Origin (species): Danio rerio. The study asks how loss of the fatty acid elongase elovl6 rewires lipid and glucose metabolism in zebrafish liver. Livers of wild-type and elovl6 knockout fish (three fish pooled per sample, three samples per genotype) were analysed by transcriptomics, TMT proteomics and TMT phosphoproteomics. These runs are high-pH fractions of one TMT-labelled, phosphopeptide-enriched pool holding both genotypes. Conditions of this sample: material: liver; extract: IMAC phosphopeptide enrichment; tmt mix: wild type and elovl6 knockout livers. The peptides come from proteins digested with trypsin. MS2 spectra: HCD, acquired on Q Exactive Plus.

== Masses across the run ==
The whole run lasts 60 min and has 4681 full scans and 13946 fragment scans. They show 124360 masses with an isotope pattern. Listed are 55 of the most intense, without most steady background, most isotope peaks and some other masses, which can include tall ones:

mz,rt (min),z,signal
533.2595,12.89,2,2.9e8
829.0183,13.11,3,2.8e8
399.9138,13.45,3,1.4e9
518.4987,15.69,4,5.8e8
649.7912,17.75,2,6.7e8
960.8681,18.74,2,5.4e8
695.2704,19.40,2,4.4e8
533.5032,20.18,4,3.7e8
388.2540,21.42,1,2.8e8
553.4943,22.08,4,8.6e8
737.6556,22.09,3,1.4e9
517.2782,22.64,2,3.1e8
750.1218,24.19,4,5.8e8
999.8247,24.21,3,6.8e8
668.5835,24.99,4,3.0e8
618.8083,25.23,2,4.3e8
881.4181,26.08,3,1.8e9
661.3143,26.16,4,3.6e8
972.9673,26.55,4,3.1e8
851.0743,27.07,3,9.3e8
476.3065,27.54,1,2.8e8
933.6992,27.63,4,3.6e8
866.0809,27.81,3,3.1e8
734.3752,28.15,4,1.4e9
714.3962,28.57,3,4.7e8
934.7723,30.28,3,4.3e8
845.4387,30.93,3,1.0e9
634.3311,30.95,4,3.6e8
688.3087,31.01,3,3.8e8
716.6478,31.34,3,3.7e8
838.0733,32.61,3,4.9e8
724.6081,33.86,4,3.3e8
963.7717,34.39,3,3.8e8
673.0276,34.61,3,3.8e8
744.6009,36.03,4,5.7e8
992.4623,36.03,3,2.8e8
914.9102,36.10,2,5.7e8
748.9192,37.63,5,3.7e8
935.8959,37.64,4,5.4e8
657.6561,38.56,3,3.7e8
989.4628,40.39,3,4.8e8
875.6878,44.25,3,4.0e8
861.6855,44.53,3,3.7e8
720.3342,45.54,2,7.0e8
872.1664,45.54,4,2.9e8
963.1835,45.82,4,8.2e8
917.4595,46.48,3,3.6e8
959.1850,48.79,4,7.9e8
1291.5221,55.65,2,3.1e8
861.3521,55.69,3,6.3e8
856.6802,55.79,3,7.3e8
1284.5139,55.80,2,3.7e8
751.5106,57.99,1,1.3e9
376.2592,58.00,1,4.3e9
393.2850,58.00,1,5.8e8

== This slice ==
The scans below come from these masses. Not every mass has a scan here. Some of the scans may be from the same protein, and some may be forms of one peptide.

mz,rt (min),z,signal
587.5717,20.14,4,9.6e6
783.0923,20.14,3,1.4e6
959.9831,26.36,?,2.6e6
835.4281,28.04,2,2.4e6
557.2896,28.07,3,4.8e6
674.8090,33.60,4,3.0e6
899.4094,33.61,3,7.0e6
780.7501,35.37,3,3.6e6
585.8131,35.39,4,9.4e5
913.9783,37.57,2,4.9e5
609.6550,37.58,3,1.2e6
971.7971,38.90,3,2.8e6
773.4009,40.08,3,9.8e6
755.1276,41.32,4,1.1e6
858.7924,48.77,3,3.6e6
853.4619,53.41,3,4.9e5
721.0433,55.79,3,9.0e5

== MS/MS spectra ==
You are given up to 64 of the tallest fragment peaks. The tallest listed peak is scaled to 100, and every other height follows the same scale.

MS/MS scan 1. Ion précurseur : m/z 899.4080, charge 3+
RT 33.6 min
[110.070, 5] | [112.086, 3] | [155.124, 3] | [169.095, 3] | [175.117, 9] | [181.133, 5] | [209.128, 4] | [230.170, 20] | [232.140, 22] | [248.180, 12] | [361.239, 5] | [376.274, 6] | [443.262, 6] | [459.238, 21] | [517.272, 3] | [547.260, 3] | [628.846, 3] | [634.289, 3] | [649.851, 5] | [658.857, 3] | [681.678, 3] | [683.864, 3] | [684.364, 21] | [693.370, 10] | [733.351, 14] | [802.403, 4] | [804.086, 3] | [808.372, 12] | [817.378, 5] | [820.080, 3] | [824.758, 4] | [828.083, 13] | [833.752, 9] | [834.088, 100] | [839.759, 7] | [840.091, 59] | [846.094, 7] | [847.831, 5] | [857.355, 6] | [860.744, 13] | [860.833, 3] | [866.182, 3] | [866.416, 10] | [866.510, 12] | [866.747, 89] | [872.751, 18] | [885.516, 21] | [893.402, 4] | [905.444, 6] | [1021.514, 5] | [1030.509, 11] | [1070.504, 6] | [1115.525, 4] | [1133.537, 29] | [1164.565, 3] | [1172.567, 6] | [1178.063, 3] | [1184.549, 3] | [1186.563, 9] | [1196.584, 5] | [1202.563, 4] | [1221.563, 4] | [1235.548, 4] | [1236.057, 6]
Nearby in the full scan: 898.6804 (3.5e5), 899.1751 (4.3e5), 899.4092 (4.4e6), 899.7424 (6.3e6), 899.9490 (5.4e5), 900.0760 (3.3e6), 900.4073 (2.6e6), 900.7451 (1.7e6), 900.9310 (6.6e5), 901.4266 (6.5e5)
Annotation: y1 175.117; y2 232.140; y4 547.260; y5 634.289; y8 905.444; y10 1133.537; y14²⁺ 857.355; b3 459.238; y10-H2O 1115.525; y11-H3PO4 1202.563; y14-H3PO4²⁺ 808.372; y16-H3PO4²⁺ 1070.504; b5-H3PO4 885.516; b5-H3PO4²⁺ 443.262; b8-H3PO4²⁺ 649.851; b9-H3PO4²⁺ 733.351; p-H3PO4³⁺ 866.747; p-H2O³⁺ 893.402; imm. R-NH3 112.086; cleaved tag 230.170
Sequence: [TMT6plex]-GGDK[TMT6plex]S[Phospho]PC[Carbamidomethyl]RS[Phospho]PMGTLSWEGR [0.99]
From: AHNAK nucleoprotein (ahnak, F1QZ50)

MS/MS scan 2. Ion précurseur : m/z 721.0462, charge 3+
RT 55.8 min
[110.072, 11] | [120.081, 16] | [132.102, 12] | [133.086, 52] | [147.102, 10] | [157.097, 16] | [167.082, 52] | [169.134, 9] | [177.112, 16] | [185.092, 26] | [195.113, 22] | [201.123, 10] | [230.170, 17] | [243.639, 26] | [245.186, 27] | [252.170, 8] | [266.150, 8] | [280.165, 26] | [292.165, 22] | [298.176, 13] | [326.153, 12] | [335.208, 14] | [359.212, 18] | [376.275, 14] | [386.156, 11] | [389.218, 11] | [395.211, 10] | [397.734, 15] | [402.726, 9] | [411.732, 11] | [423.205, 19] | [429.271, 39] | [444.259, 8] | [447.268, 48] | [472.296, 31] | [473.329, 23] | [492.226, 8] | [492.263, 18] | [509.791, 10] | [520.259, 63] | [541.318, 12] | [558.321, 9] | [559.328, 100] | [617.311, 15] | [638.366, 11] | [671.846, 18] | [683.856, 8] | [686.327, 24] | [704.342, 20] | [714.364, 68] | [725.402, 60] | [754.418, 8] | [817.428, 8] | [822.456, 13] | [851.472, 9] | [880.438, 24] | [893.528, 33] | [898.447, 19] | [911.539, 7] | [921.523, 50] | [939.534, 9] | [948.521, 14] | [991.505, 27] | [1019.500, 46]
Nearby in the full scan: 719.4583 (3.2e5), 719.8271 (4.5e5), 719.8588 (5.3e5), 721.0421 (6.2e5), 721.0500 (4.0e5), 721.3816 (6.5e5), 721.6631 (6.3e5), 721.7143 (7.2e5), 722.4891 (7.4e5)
Annotation: y1 132.102; y2 245.186; y4 429.271; y7 754.418; y8 851.472; y9 948.521; b1 359.212; b2 472.296; b3 559.328; b7 1019.500; b3-H2O 541.318; b4-H2O 638.366; b5-H3PO4 725.402; b6-H3PO4 822.456; b7-H3PO4 921.523; a7 991.505; internal LSP-H2O 280.165; internal PPP 292.165; internal LSP 298.176; internal PPM 326.153; internal PPPP 389.218; internal PPPM 423.205; internal PPPPM 520.259; internal PPPPPM 617.311; cleaved tag 230.170
Sequence: [TMT6plex]-ELSPS[Phospho]PVPPPPPPMPSLL [0.99]
From: Uncharacterized protein sorbs2a isoform X1 (sorbs2a, A0AC58JH84)

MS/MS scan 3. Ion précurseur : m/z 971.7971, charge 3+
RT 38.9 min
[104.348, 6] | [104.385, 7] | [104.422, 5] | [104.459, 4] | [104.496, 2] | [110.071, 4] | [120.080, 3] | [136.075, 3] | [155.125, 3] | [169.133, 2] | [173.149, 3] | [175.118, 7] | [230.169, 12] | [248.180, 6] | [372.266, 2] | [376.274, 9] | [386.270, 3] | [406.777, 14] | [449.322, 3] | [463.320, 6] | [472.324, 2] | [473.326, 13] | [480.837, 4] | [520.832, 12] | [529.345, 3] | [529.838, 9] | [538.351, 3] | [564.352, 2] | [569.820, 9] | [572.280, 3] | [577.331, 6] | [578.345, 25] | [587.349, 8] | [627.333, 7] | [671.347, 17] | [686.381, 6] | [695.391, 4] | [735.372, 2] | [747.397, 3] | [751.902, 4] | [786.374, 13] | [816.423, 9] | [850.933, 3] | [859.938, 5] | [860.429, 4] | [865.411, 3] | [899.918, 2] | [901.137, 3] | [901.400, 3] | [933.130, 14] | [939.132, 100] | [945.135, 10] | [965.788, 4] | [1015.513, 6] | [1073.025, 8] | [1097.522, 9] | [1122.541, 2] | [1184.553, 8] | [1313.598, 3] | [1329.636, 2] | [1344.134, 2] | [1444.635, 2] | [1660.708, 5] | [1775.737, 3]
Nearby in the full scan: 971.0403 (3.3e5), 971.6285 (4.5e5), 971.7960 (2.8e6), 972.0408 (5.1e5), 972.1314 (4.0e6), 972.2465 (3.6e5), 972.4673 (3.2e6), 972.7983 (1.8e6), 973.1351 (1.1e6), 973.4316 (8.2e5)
Annotation: y1 175.118; y4 572.280; y5 671.347; y6 786.374; y7 901.400; y9 1097.522; y10 1184.553; y11 1313.598; y12 1444.635; y14 1660.708; y15 1775.737; b1 386.270; b2²⁺ 372.266; b5²⁺ 569.820; b6²⁺ 627.333; b8²⁺ 735.372; b10²⁺ 865.411; b3-H3PO4²⁺ 406.777; b4-H3PO4²⁺ 463.320; b5-H3PO4²⁺ 520.832; b6-H3PO4²⁺ 578.345; b8-H3PO4²⁺ 686.381; b9-H3PO4²⁺ 751.902; b10-H3PO4²⁺ 816.423; b11-H3PO4²⁺ 859.938; b11-H2O²⁺ 899.918; b14-H3PO4²⁺ 1015.513; b15-H3PO4²⁺ 1073.025; p-H3PO4³⁺ 939.132; p-H2O³⁺ 965.788; imm. F 120.080; imm. Y 136.075; cleaved tag 230.169
Sequence: [TMT6plex]-RK[TMT6plex]S[Phospho]IDDSEMESPVDDVFYSR [0.99]
From: Nuclear factor 1 (nfixa, A0A8M9PNC9)

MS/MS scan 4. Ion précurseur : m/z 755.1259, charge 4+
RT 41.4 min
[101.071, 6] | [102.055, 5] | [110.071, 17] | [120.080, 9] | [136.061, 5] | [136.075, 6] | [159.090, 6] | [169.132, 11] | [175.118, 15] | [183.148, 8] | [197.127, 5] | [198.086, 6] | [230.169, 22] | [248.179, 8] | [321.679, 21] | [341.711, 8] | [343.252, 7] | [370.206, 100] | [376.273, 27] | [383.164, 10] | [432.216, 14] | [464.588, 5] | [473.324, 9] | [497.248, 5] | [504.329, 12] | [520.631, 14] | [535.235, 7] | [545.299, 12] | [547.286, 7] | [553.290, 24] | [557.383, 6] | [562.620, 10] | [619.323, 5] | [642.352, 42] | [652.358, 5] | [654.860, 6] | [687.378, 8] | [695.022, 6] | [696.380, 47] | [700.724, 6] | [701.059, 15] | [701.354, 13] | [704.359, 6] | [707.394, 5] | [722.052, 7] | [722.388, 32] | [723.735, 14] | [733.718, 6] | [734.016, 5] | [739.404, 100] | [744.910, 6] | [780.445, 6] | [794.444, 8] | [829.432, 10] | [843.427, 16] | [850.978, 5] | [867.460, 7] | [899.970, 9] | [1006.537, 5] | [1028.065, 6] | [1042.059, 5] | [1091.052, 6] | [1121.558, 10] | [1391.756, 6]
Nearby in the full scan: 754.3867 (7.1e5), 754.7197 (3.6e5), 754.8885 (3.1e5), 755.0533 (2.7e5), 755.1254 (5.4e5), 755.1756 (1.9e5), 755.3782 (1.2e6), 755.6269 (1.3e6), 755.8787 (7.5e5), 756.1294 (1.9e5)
Annotation: y1 175.118; y4 432.216; y5 545.299; y6 642.352; y6²⁺ 321.679; y7 739.404; y7²⁺ 370.206; y9 867.460; b1 343.252; b3 557.383; b9²⁺ 654.860; b10³⁺ 497.248; b12²⁺ 843.427; b12³⁺ 562.620; b13²⁺ 899.970; b14³⁺ 619.323; y13-H3PO4 1121.558; b10-H3PO4 1391.756; b10-H3PO4²⁺ 696.380; b11-H3PO4²⁺ 744.910; b12-H3PO4²⁺ 794.444; b13-H3PO4²⁺ 850.978; b19-H3PO4²⁺ 1091.052; internal PV-CO 169.132; internal PV 197.127; imm. Q 101.071; imm. E 102.055; imm. H 110.071; imm. F 120.080; cleaved tag 230.169
Sequence: [TMT6plex]-LITHTQTFHT[Phospho]PVIGGAS[Phospho]GAPPLGAER [0.85]; else [TMT6plex]-LITHT[Phospho]QTFHTPVIGGAS[Phospho]GAPPLGAER [0.10]
From: 7SK snRNA methylphosphate capping enzyme-like (mepceb, A0ACD6B6H6)

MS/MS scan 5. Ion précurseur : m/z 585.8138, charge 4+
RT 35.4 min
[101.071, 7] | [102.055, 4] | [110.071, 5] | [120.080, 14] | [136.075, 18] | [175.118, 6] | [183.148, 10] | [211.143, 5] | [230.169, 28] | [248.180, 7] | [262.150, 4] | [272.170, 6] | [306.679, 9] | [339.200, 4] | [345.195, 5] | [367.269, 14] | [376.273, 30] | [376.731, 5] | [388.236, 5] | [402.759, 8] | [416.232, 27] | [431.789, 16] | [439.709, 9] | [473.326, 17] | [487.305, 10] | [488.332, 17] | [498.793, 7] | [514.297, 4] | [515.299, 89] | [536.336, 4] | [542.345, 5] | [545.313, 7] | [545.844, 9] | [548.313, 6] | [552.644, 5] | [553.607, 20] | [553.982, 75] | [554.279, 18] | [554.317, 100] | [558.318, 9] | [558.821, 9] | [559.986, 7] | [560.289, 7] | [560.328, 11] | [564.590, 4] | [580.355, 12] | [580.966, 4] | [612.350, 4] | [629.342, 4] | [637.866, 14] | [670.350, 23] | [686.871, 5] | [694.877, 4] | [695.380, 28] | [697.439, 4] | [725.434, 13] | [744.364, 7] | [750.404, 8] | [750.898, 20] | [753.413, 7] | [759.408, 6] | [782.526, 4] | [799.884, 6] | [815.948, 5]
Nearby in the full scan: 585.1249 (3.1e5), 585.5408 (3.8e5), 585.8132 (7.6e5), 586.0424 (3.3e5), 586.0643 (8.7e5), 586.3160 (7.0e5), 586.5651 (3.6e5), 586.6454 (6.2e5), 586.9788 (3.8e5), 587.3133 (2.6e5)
Annotation: y1 376.273; y2²⁺ 367.269; y3²⁺ 431.789; y4²⁺ 488.332; y5²⁺ 545.844; y6²⁺ 629.342; y8²⁺ 744.364; b1 345.195; b2 416.232; b3 515.299; b4 612.350; b5 725.434; y6-H3PO4²⁺ 580.355; y7-H3PO4²⁺ 637.866; y8-H3PO4²⁺ 695.380; y9-H3PO4²⁺ 759.408; y9-NH3²⁺ 799.884; y10-H3PO4²⁺ 815.948; a2 388.236; a3 487.305; a5 697.439; internal PLQ 339.200; imm. Q 101.071; imm. E 102.055; cleaved tag 230.169
Sequence: [TMT6plex]-DAVPLQDDS[Phospho]DLEK[TMT6plex]K[TMT6plex] [0.99]
From: Dynein, cytoplasmic 1, intermediate chain 2a (dync1i2a, E7F6H7)

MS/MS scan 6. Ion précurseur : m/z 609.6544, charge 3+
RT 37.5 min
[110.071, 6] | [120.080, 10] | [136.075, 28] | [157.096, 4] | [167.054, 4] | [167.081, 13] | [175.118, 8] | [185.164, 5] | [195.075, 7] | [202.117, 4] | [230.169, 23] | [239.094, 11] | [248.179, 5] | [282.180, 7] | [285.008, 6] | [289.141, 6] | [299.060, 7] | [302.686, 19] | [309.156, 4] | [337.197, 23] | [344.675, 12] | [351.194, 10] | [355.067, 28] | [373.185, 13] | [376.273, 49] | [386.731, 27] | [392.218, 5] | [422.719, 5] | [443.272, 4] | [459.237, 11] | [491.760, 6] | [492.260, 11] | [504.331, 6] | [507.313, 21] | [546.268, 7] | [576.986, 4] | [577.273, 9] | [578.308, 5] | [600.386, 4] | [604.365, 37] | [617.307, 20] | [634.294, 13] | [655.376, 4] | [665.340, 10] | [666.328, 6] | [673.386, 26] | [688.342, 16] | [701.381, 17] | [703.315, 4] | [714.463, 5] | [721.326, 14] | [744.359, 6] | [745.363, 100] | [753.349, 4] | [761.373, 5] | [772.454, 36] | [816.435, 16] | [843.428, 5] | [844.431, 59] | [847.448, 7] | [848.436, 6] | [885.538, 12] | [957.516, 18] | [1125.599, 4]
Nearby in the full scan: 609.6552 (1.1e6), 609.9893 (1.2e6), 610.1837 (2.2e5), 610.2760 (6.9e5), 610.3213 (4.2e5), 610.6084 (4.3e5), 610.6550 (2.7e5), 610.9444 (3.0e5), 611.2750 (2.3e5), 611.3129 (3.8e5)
Annotation: y1 376.273; y2 507.313; y3 604.365; y3²⁺ 302.686; y6²⁺ 492.260; b3 459.237; b4 546.268; b5 617.307; b6 688.342; b7 745.363; b8 844.431; b9 957.516; y4-H3PO4 673.386; y4-H2O 753.349; y4-H3PO4²⁺ 337.197; y5-H3PO4 772.454; y5-H3PO4²⁺ 386.731; y6-H3PO4 885.538; y6-H3PO4²⁺ 443.272; b11-H3PO4 1125.599; a8 816.435; p-H3PO4³⁺ 576.986; internal GV 157.096; cleaved tag 230.169
Sequence: [TMT6plex]-GGDSAAGVLVS[Phospho]PMK[TMT6plex] [0.99]
From: 7SK snRNA methylphosphate capping enzyme-like (mepceb, A0ACD6B6H6)

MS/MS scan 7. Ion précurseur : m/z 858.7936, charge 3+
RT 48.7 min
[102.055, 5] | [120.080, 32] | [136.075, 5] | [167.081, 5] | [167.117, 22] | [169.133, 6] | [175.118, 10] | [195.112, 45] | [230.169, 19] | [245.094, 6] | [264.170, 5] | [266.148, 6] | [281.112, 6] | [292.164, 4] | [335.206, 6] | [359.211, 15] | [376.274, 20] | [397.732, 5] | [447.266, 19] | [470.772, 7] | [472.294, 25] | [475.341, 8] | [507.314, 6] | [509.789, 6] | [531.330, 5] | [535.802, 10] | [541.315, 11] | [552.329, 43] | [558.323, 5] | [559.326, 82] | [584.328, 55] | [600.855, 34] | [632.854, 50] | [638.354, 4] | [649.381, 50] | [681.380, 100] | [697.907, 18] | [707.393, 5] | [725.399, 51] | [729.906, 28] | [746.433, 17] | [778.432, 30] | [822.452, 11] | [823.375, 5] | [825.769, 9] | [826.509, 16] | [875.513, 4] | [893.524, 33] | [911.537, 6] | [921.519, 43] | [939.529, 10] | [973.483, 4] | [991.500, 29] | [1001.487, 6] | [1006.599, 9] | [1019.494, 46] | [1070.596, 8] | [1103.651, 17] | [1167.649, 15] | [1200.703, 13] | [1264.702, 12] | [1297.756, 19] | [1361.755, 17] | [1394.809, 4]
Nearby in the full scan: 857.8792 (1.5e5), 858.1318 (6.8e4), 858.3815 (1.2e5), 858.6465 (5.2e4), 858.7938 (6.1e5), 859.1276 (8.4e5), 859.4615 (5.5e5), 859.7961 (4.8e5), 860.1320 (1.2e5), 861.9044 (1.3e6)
Relative to scan 2, this peptide measures about 413.24 Da heavier. Recurring here: that scan's b1, b2, b3 and b7. Shifted by that mass: that scan's y7 to 1167.649 (y10 here), y8 to 1264.702 (y11 here), y9 to 1361.755 (y12 here).
Annotation: y1 175.118; y7 826.509; y9 1070.596; y9²⁺ 535.802; y10 1167.649; y10²⁺ 584.328; y11 1264.702; y11²⁺ 632.854; y12 1361.755; y12²⁺ 681.380; y13²⁺ 729.906; y14²⁺ 778.432; b1 359.211; b2 472.294; b3 559.326; b5 823.375; b7 1019.494; y9-CH4SO 1006.599; y10-CH4SO 1103.651; y10-CH4SO²⁺ 552.329; y11-CH4SO 1200.703; y11-CH4SO²⁺ 600.855; y12-CH4SO 1297.756; y12-CH4SO²⁺ 649.381; y13-CH4SO 1394.809; y13-CH4SO²⁺ 697.907; y14-CH4SO²⁺ 746.433; b3-H2O 541.315; b5-H3PO4 725.399; b6-H3PO4 822.452; b7-H3PO4 921.519; b7-H2O 1001.487; a3 531.330; a7 991.500; internal PP-CO 167.117; internal PP 195.112; internal PM[Oxidation] 245.094; internal PPP 292.164; imm. E 102.055; cleaved tag 230.169
Sequence: [TMT6plex]-ELSPS[Phospho]PVPPPPPPM[Oxidation]PSLLQLR [0.95]
From: Uncharacterized protein sorbs2a isoform X1 (sorbs2a, A0AC58JH84)

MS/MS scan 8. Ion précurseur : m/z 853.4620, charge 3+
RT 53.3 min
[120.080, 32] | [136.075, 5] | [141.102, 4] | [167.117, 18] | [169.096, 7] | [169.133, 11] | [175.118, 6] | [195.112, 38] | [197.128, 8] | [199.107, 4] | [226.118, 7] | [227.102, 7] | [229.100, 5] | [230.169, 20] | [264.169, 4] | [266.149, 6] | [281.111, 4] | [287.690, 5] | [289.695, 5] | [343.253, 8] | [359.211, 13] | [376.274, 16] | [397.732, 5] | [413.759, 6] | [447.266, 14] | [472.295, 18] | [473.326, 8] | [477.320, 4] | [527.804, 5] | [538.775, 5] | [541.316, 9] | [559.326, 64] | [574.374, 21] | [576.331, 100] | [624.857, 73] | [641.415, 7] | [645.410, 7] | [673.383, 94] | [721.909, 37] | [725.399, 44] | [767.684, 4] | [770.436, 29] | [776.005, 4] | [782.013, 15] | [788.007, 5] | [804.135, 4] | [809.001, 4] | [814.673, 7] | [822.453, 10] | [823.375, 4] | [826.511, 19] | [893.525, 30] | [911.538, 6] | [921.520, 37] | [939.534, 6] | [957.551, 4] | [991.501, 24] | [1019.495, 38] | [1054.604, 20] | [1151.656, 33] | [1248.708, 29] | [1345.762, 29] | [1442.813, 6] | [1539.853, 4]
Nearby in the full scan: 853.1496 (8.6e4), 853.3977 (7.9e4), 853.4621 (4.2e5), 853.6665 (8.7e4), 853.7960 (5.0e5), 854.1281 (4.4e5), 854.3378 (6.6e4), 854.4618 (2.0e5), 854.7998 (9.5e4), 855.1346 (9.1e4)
Relative to scan 7, this peptide measures about 15.99 Da lighter. The peaks in common include scan 7's b1, b2, b3, b5, b7, y1 and y7. Moved by the same mass, divided by the ion's charge: scan 7's y9 to 1054.604, y9²⁺ to 527.804, y10 to 1151.656, y10²⁺ to 576.331, y11 to 1248.708.
Annotation: y1 175.118; y7 826.511; y7²⁺ 413.759; y8 957.551; y9 1054.604; y9²⁺ 527.804; y10 1151.656; y10²⁺ 576.331; y11 1248.708; y11²⁺ 624.857; y12 1345.762; y12²⁺ 673.383; y13 1442.813; y13²⁺ 721.909; y14 1539.853; y14²⁺ 770.436; b1 359.211; b2 472.295; b3 559.326; b5 823.375; b7 1019.495; y8-H2O 939.534; b3-H2O 541.316; b5-H3PO4 725.399; b6-H3PO4 822.453; b7-H3PO4 921.520; a7 991.501; internal PP-CO 167.117; internal PV-CO 169.133; internal PP 195.112; internal PV 197.128; internal PM 229.100; cleaved tag 230.169
Sequence: [TMT6plex]-ELSPS[Phospho]PVPPPPPPMPSLLQLR [0.98]
From: Uncharacterized protein sorbs2a isoform X1 (sorbs2a, A0AC58JH84)

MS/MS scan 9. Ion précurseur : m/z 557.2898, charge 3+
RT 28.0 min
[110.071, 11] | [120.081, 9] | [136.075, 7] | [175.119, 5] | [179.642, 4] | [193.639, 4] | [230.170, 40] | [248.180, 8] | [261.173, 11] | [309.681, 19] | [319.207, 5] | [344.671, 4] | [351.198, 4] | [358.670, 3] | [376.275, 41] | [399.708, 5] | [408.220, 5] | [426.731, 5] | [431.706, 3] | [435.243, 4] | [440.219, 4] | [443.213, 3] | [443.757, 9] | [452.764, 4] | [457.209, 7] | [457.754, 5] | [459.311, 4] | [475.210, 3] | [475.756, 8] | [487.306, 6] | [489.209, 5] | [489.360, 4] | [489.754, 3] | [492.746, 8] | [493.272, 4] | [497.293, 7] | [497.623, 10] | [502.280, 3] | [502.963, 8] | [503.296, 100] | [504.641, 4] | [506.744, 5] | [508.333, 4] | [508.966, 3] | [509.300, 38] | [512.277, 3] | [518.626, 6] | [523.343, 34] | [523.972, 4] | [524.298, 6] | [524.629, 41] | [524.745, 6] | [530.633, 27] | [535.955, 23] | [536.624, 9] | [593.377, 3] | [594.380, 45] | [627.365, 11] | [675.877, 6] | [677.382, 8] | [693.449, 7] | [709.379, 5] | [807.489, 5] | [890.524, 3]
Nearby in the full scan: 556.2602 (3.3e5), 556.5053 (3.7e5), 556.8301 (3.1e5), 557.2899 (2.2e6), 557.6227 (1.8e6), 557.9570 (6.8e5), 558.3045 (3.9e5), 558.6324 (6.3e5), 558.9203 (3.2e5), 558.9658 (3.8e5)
Annotation: y1 376.275; y2 523.343; y3 594.380; y4 693.449; y5 807.489; b1²⁺ 193.639; b3²⁺ 358.670; b5²⁺ 489.209; y6-CH4SO 890.524; y7-H3PO4²⁺ 512.277; b3-H3PO4²⁺ 309.681; b5-H3PO4²⁺ 440.219; b6-H3PO4²⁺ 489.754; p-H3PO4³⁺ 524.629; p-CH4SO³⁺ 535.955; imm. F 120.081; imm. Y 136.075; cleaved tag 230.170
Sequence: [TMT6plex]-RYS[Phospho]M[Oxidation]NVAFK[TMT6plex] [0.99]
From: 7SK snRNA methylphosphate capping enzyme-like (mepceb, A0ACD6B6H6)

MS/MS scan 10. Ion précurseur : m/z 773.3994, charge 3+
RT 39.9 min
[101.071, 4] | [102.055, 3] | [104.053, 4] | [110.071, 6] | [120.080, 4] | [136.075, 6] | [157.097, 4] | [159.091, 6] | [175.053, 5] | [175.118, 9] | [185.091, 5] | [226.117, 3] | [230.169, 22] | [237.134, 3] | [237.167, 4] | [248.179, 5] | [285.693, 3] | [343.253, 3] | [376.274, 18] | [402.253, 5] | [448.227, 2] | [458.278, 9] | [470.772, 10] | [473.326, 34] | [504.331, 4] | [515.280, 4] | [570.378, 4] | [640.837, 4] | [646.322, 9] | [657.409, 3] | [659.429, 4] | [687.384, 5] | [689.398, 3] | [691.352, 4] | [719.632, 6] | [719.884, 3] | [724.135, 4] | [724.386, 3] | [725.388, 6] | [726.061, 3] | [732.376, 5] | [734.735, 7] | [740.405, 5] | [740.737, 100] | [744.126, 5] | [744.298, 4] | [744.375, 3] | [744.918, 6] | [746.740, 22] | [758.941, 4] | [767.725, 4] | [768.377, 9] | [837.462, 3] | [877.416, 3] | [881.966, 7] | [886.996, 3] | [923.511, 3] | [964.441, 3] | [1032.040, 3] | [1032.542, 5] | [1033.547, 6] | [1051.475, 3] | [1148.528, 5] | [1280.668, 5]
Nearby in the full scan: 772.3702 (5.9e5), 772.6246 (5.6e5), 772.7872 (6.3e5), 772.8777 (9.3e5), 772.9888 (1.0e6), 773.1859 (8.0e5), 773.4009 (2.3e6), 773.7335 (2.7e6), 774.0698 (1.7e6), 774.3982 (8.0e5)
Annotation: y1 175.118; y3 448.227; y6 732.376; b1 343.253; b2 458.278; b5 687.384; b7²⁺ 470.772; y12-H3PO4 1280.668; y12-H3PO4²⁺ 640.837; y17-H3PO4²⁺ 881.966; b7-NH3 923.511; b13-H3PO4²⁺ 744.918; b15-H3PO4²⁺ 837.462; b16-H3PO4²⁺ 886.996; p-H3PO4³⁺ 740.737; p-NH3³⁺ 767.725; internal GAP 226.117; imm. W 159.091; cleaved tag 230.169
Sequence: [TMT6plex]-LDTGAPRPPATVT[Phospho]NAVSWR [0.50]; else [TMT6plex]-LDTGAPRPPAT[Phospho]VTNAVSWR [0.35]
From: AP-1 complex subunit mu-1 (ap1m1, A0A0R4IRS1)

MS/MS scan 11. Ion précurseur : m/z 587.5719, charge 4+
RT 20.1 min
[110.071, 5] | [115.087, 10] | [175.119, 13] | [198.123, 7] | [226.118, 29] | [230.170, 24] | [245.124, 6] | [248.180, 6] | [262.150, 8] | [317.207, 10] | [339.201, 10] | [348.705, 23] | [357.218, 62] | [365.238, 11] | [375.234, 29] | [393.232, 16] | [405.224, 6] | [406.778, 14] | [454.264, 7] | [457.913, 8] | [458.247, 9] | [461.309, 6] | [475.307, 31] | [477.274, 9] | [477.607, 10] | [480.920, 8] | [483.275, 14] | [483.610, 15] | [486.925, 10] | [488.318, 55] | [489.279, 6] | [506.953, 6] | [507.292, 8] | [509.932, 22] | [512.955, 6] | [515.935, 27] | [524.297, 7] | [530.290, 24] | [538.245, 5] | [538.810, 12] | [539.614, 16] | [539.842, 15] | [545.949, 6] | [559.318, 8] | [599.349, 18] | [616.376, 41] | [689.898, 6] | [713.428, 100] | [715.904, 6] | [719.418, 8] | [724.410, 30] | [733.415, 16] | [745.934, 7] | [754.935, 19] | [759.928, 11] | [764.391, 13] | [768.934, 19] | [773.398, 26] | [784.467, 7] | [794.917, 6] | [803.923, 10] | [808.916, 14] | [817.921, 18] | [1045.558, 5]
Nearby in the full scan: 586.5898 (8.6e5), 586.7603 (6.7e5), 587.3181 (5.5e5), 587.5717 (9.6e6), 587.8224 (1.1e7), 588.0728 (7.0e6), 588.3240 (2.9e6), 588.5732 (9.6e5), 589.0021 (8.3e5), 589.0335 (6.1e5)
Annotation: y1 175.119; y2 262.150; y3 375.234; y4 488.318; y5 616.376; y6 713.428; y6²⁺ 357.218; y7 784.467; y10 1045.558; b4²⁺ 524.297; b11²⁺ 817.921; y2-NH3 245.124; y5-NH3 599.349; y6-NH3²⁺ 348.705; b3-H3PO4²⁺ 406.778; b4-H3PO4²⁺ 475.307; b9-H3PO4²⁺ 689.898; b10-H3PO4²⁺ 733.415; b10-H2O²⁺ 773.398; b11-H3PO4²⁺ 768.934; b11-H2O²⁺ 808.916; internal PQ-CO 198.123; internal PQ 226.118; internal PQL 339.201; imm. H 110.071; cleaved tag 230.170
Sequence: [TMT6plex]-RK[TMT6plex]S[Phospho]HPSASSSAPQLLSR [0.99]
From: 7SK snRNA methylphosphate capping enzyme-like (mepceb, A0ACD6B6H6)

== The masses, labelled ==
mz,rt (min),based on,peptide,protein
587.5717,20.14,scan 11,[TMT6plex]-RK[TMT6plex]S[Phospho]HPSASSSAPQLLSR,mepceb
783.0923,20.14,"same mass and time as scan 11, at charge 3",[TMT6plex]-RK[TMT6plex]S[Phospho]HPSASSSAPQLLSR,mepceb
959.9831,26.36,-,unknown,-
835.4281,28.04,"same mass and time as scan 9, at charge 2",[TMT6plex]-RYS[Phospho]M[Oxidation]NVAFK[TMT6plex],mepceb
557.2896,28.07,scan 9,[TMT6plex]-RYS[Phospho]M[Oxidation]NVAFK[TMT6plex],mepceb
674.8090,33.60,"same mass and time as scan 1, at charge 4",[TMT6plex]-GGDK[TMT6plex]S[Phospho]PC[Carbamidomethyl]RS[Phospho]PMGTLSWEGR,ahnak
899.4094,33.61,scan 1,[TMT6plex]-GGDK[TMT6plex]S[Phospho]PC[Carbamidomethyl]RS[Phospho]PMGTLSWEGR,ahnak
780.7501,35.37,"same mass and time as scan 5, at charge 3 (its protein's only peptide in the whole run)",[TMT6plex]-DAVPLQDDS[Phospho]DLEK[TMT6plex]K[TMT6plex],dync1i2a (rests on one peptide)
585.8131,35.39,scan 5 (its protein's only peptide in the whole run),[TMT6plex]-DAVPLQDDS[Phospho]DLEK[TMT6plex]K[TMT6plex],dync1i2a (rests on one peptide)
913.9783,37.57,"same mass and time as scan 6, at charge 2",[TMT6plex]-GGDSAAGVLVS[Phospho]PMK[TMT6plex],mepceb
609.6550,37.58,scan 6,[TMT6plex]-GGDSAAGVLVS[Phospho]PMK[TMT6plex],mepceb
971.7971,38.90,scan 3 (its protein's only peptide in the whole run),[TMT6plex]-RK[TMT6plex]S[Phospho]IDDSEMESPVDDVFYSR,nfixa (rests on one peptide)
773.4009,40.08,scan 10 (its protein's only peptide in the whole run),[TMT6plex]-LDTGAPRPPATVT[Phospho]NAVSWR (site uncertain),ap1m1 (rests on one peptide)
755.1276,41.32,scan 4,[TMT6plex]-LITHTQTFHT[Phospho]PVIGGAS[Phospho]GAPPLGAER (site uncertain),mepceb
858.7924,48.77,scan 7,[TMT6plex]-ELSPS[Phospho]PVPPPPPPM[Oxidation]PSLLQLR,sorbs2a
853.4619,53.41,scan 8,[TMT6plex]-ELSPS[Phospho]PVPPPPPPMPSLLQLR,sorbs2a
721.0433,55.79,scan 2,[TMT6plex]-ELSPS[Phospho]PVPPPPPPMPSLL,sorbs2a

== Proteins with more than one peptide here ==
- Scans 2, 7 and 8: 2 peptides of Uncharacterized protein sorbs2a isoform X1 (sorbs2a, A0AC58JH84). These scans cover residues 583-603 of its 2130 residues.
- Scans 4, 6, 9 and 11: 4 peptides of 7SK snRNA methylphosphate capping enzyme-like (mepceb, A0ACD6B6H6). These scans cover residues 83-91, 174-187, 265-281 and 316-341 of its 629 residues.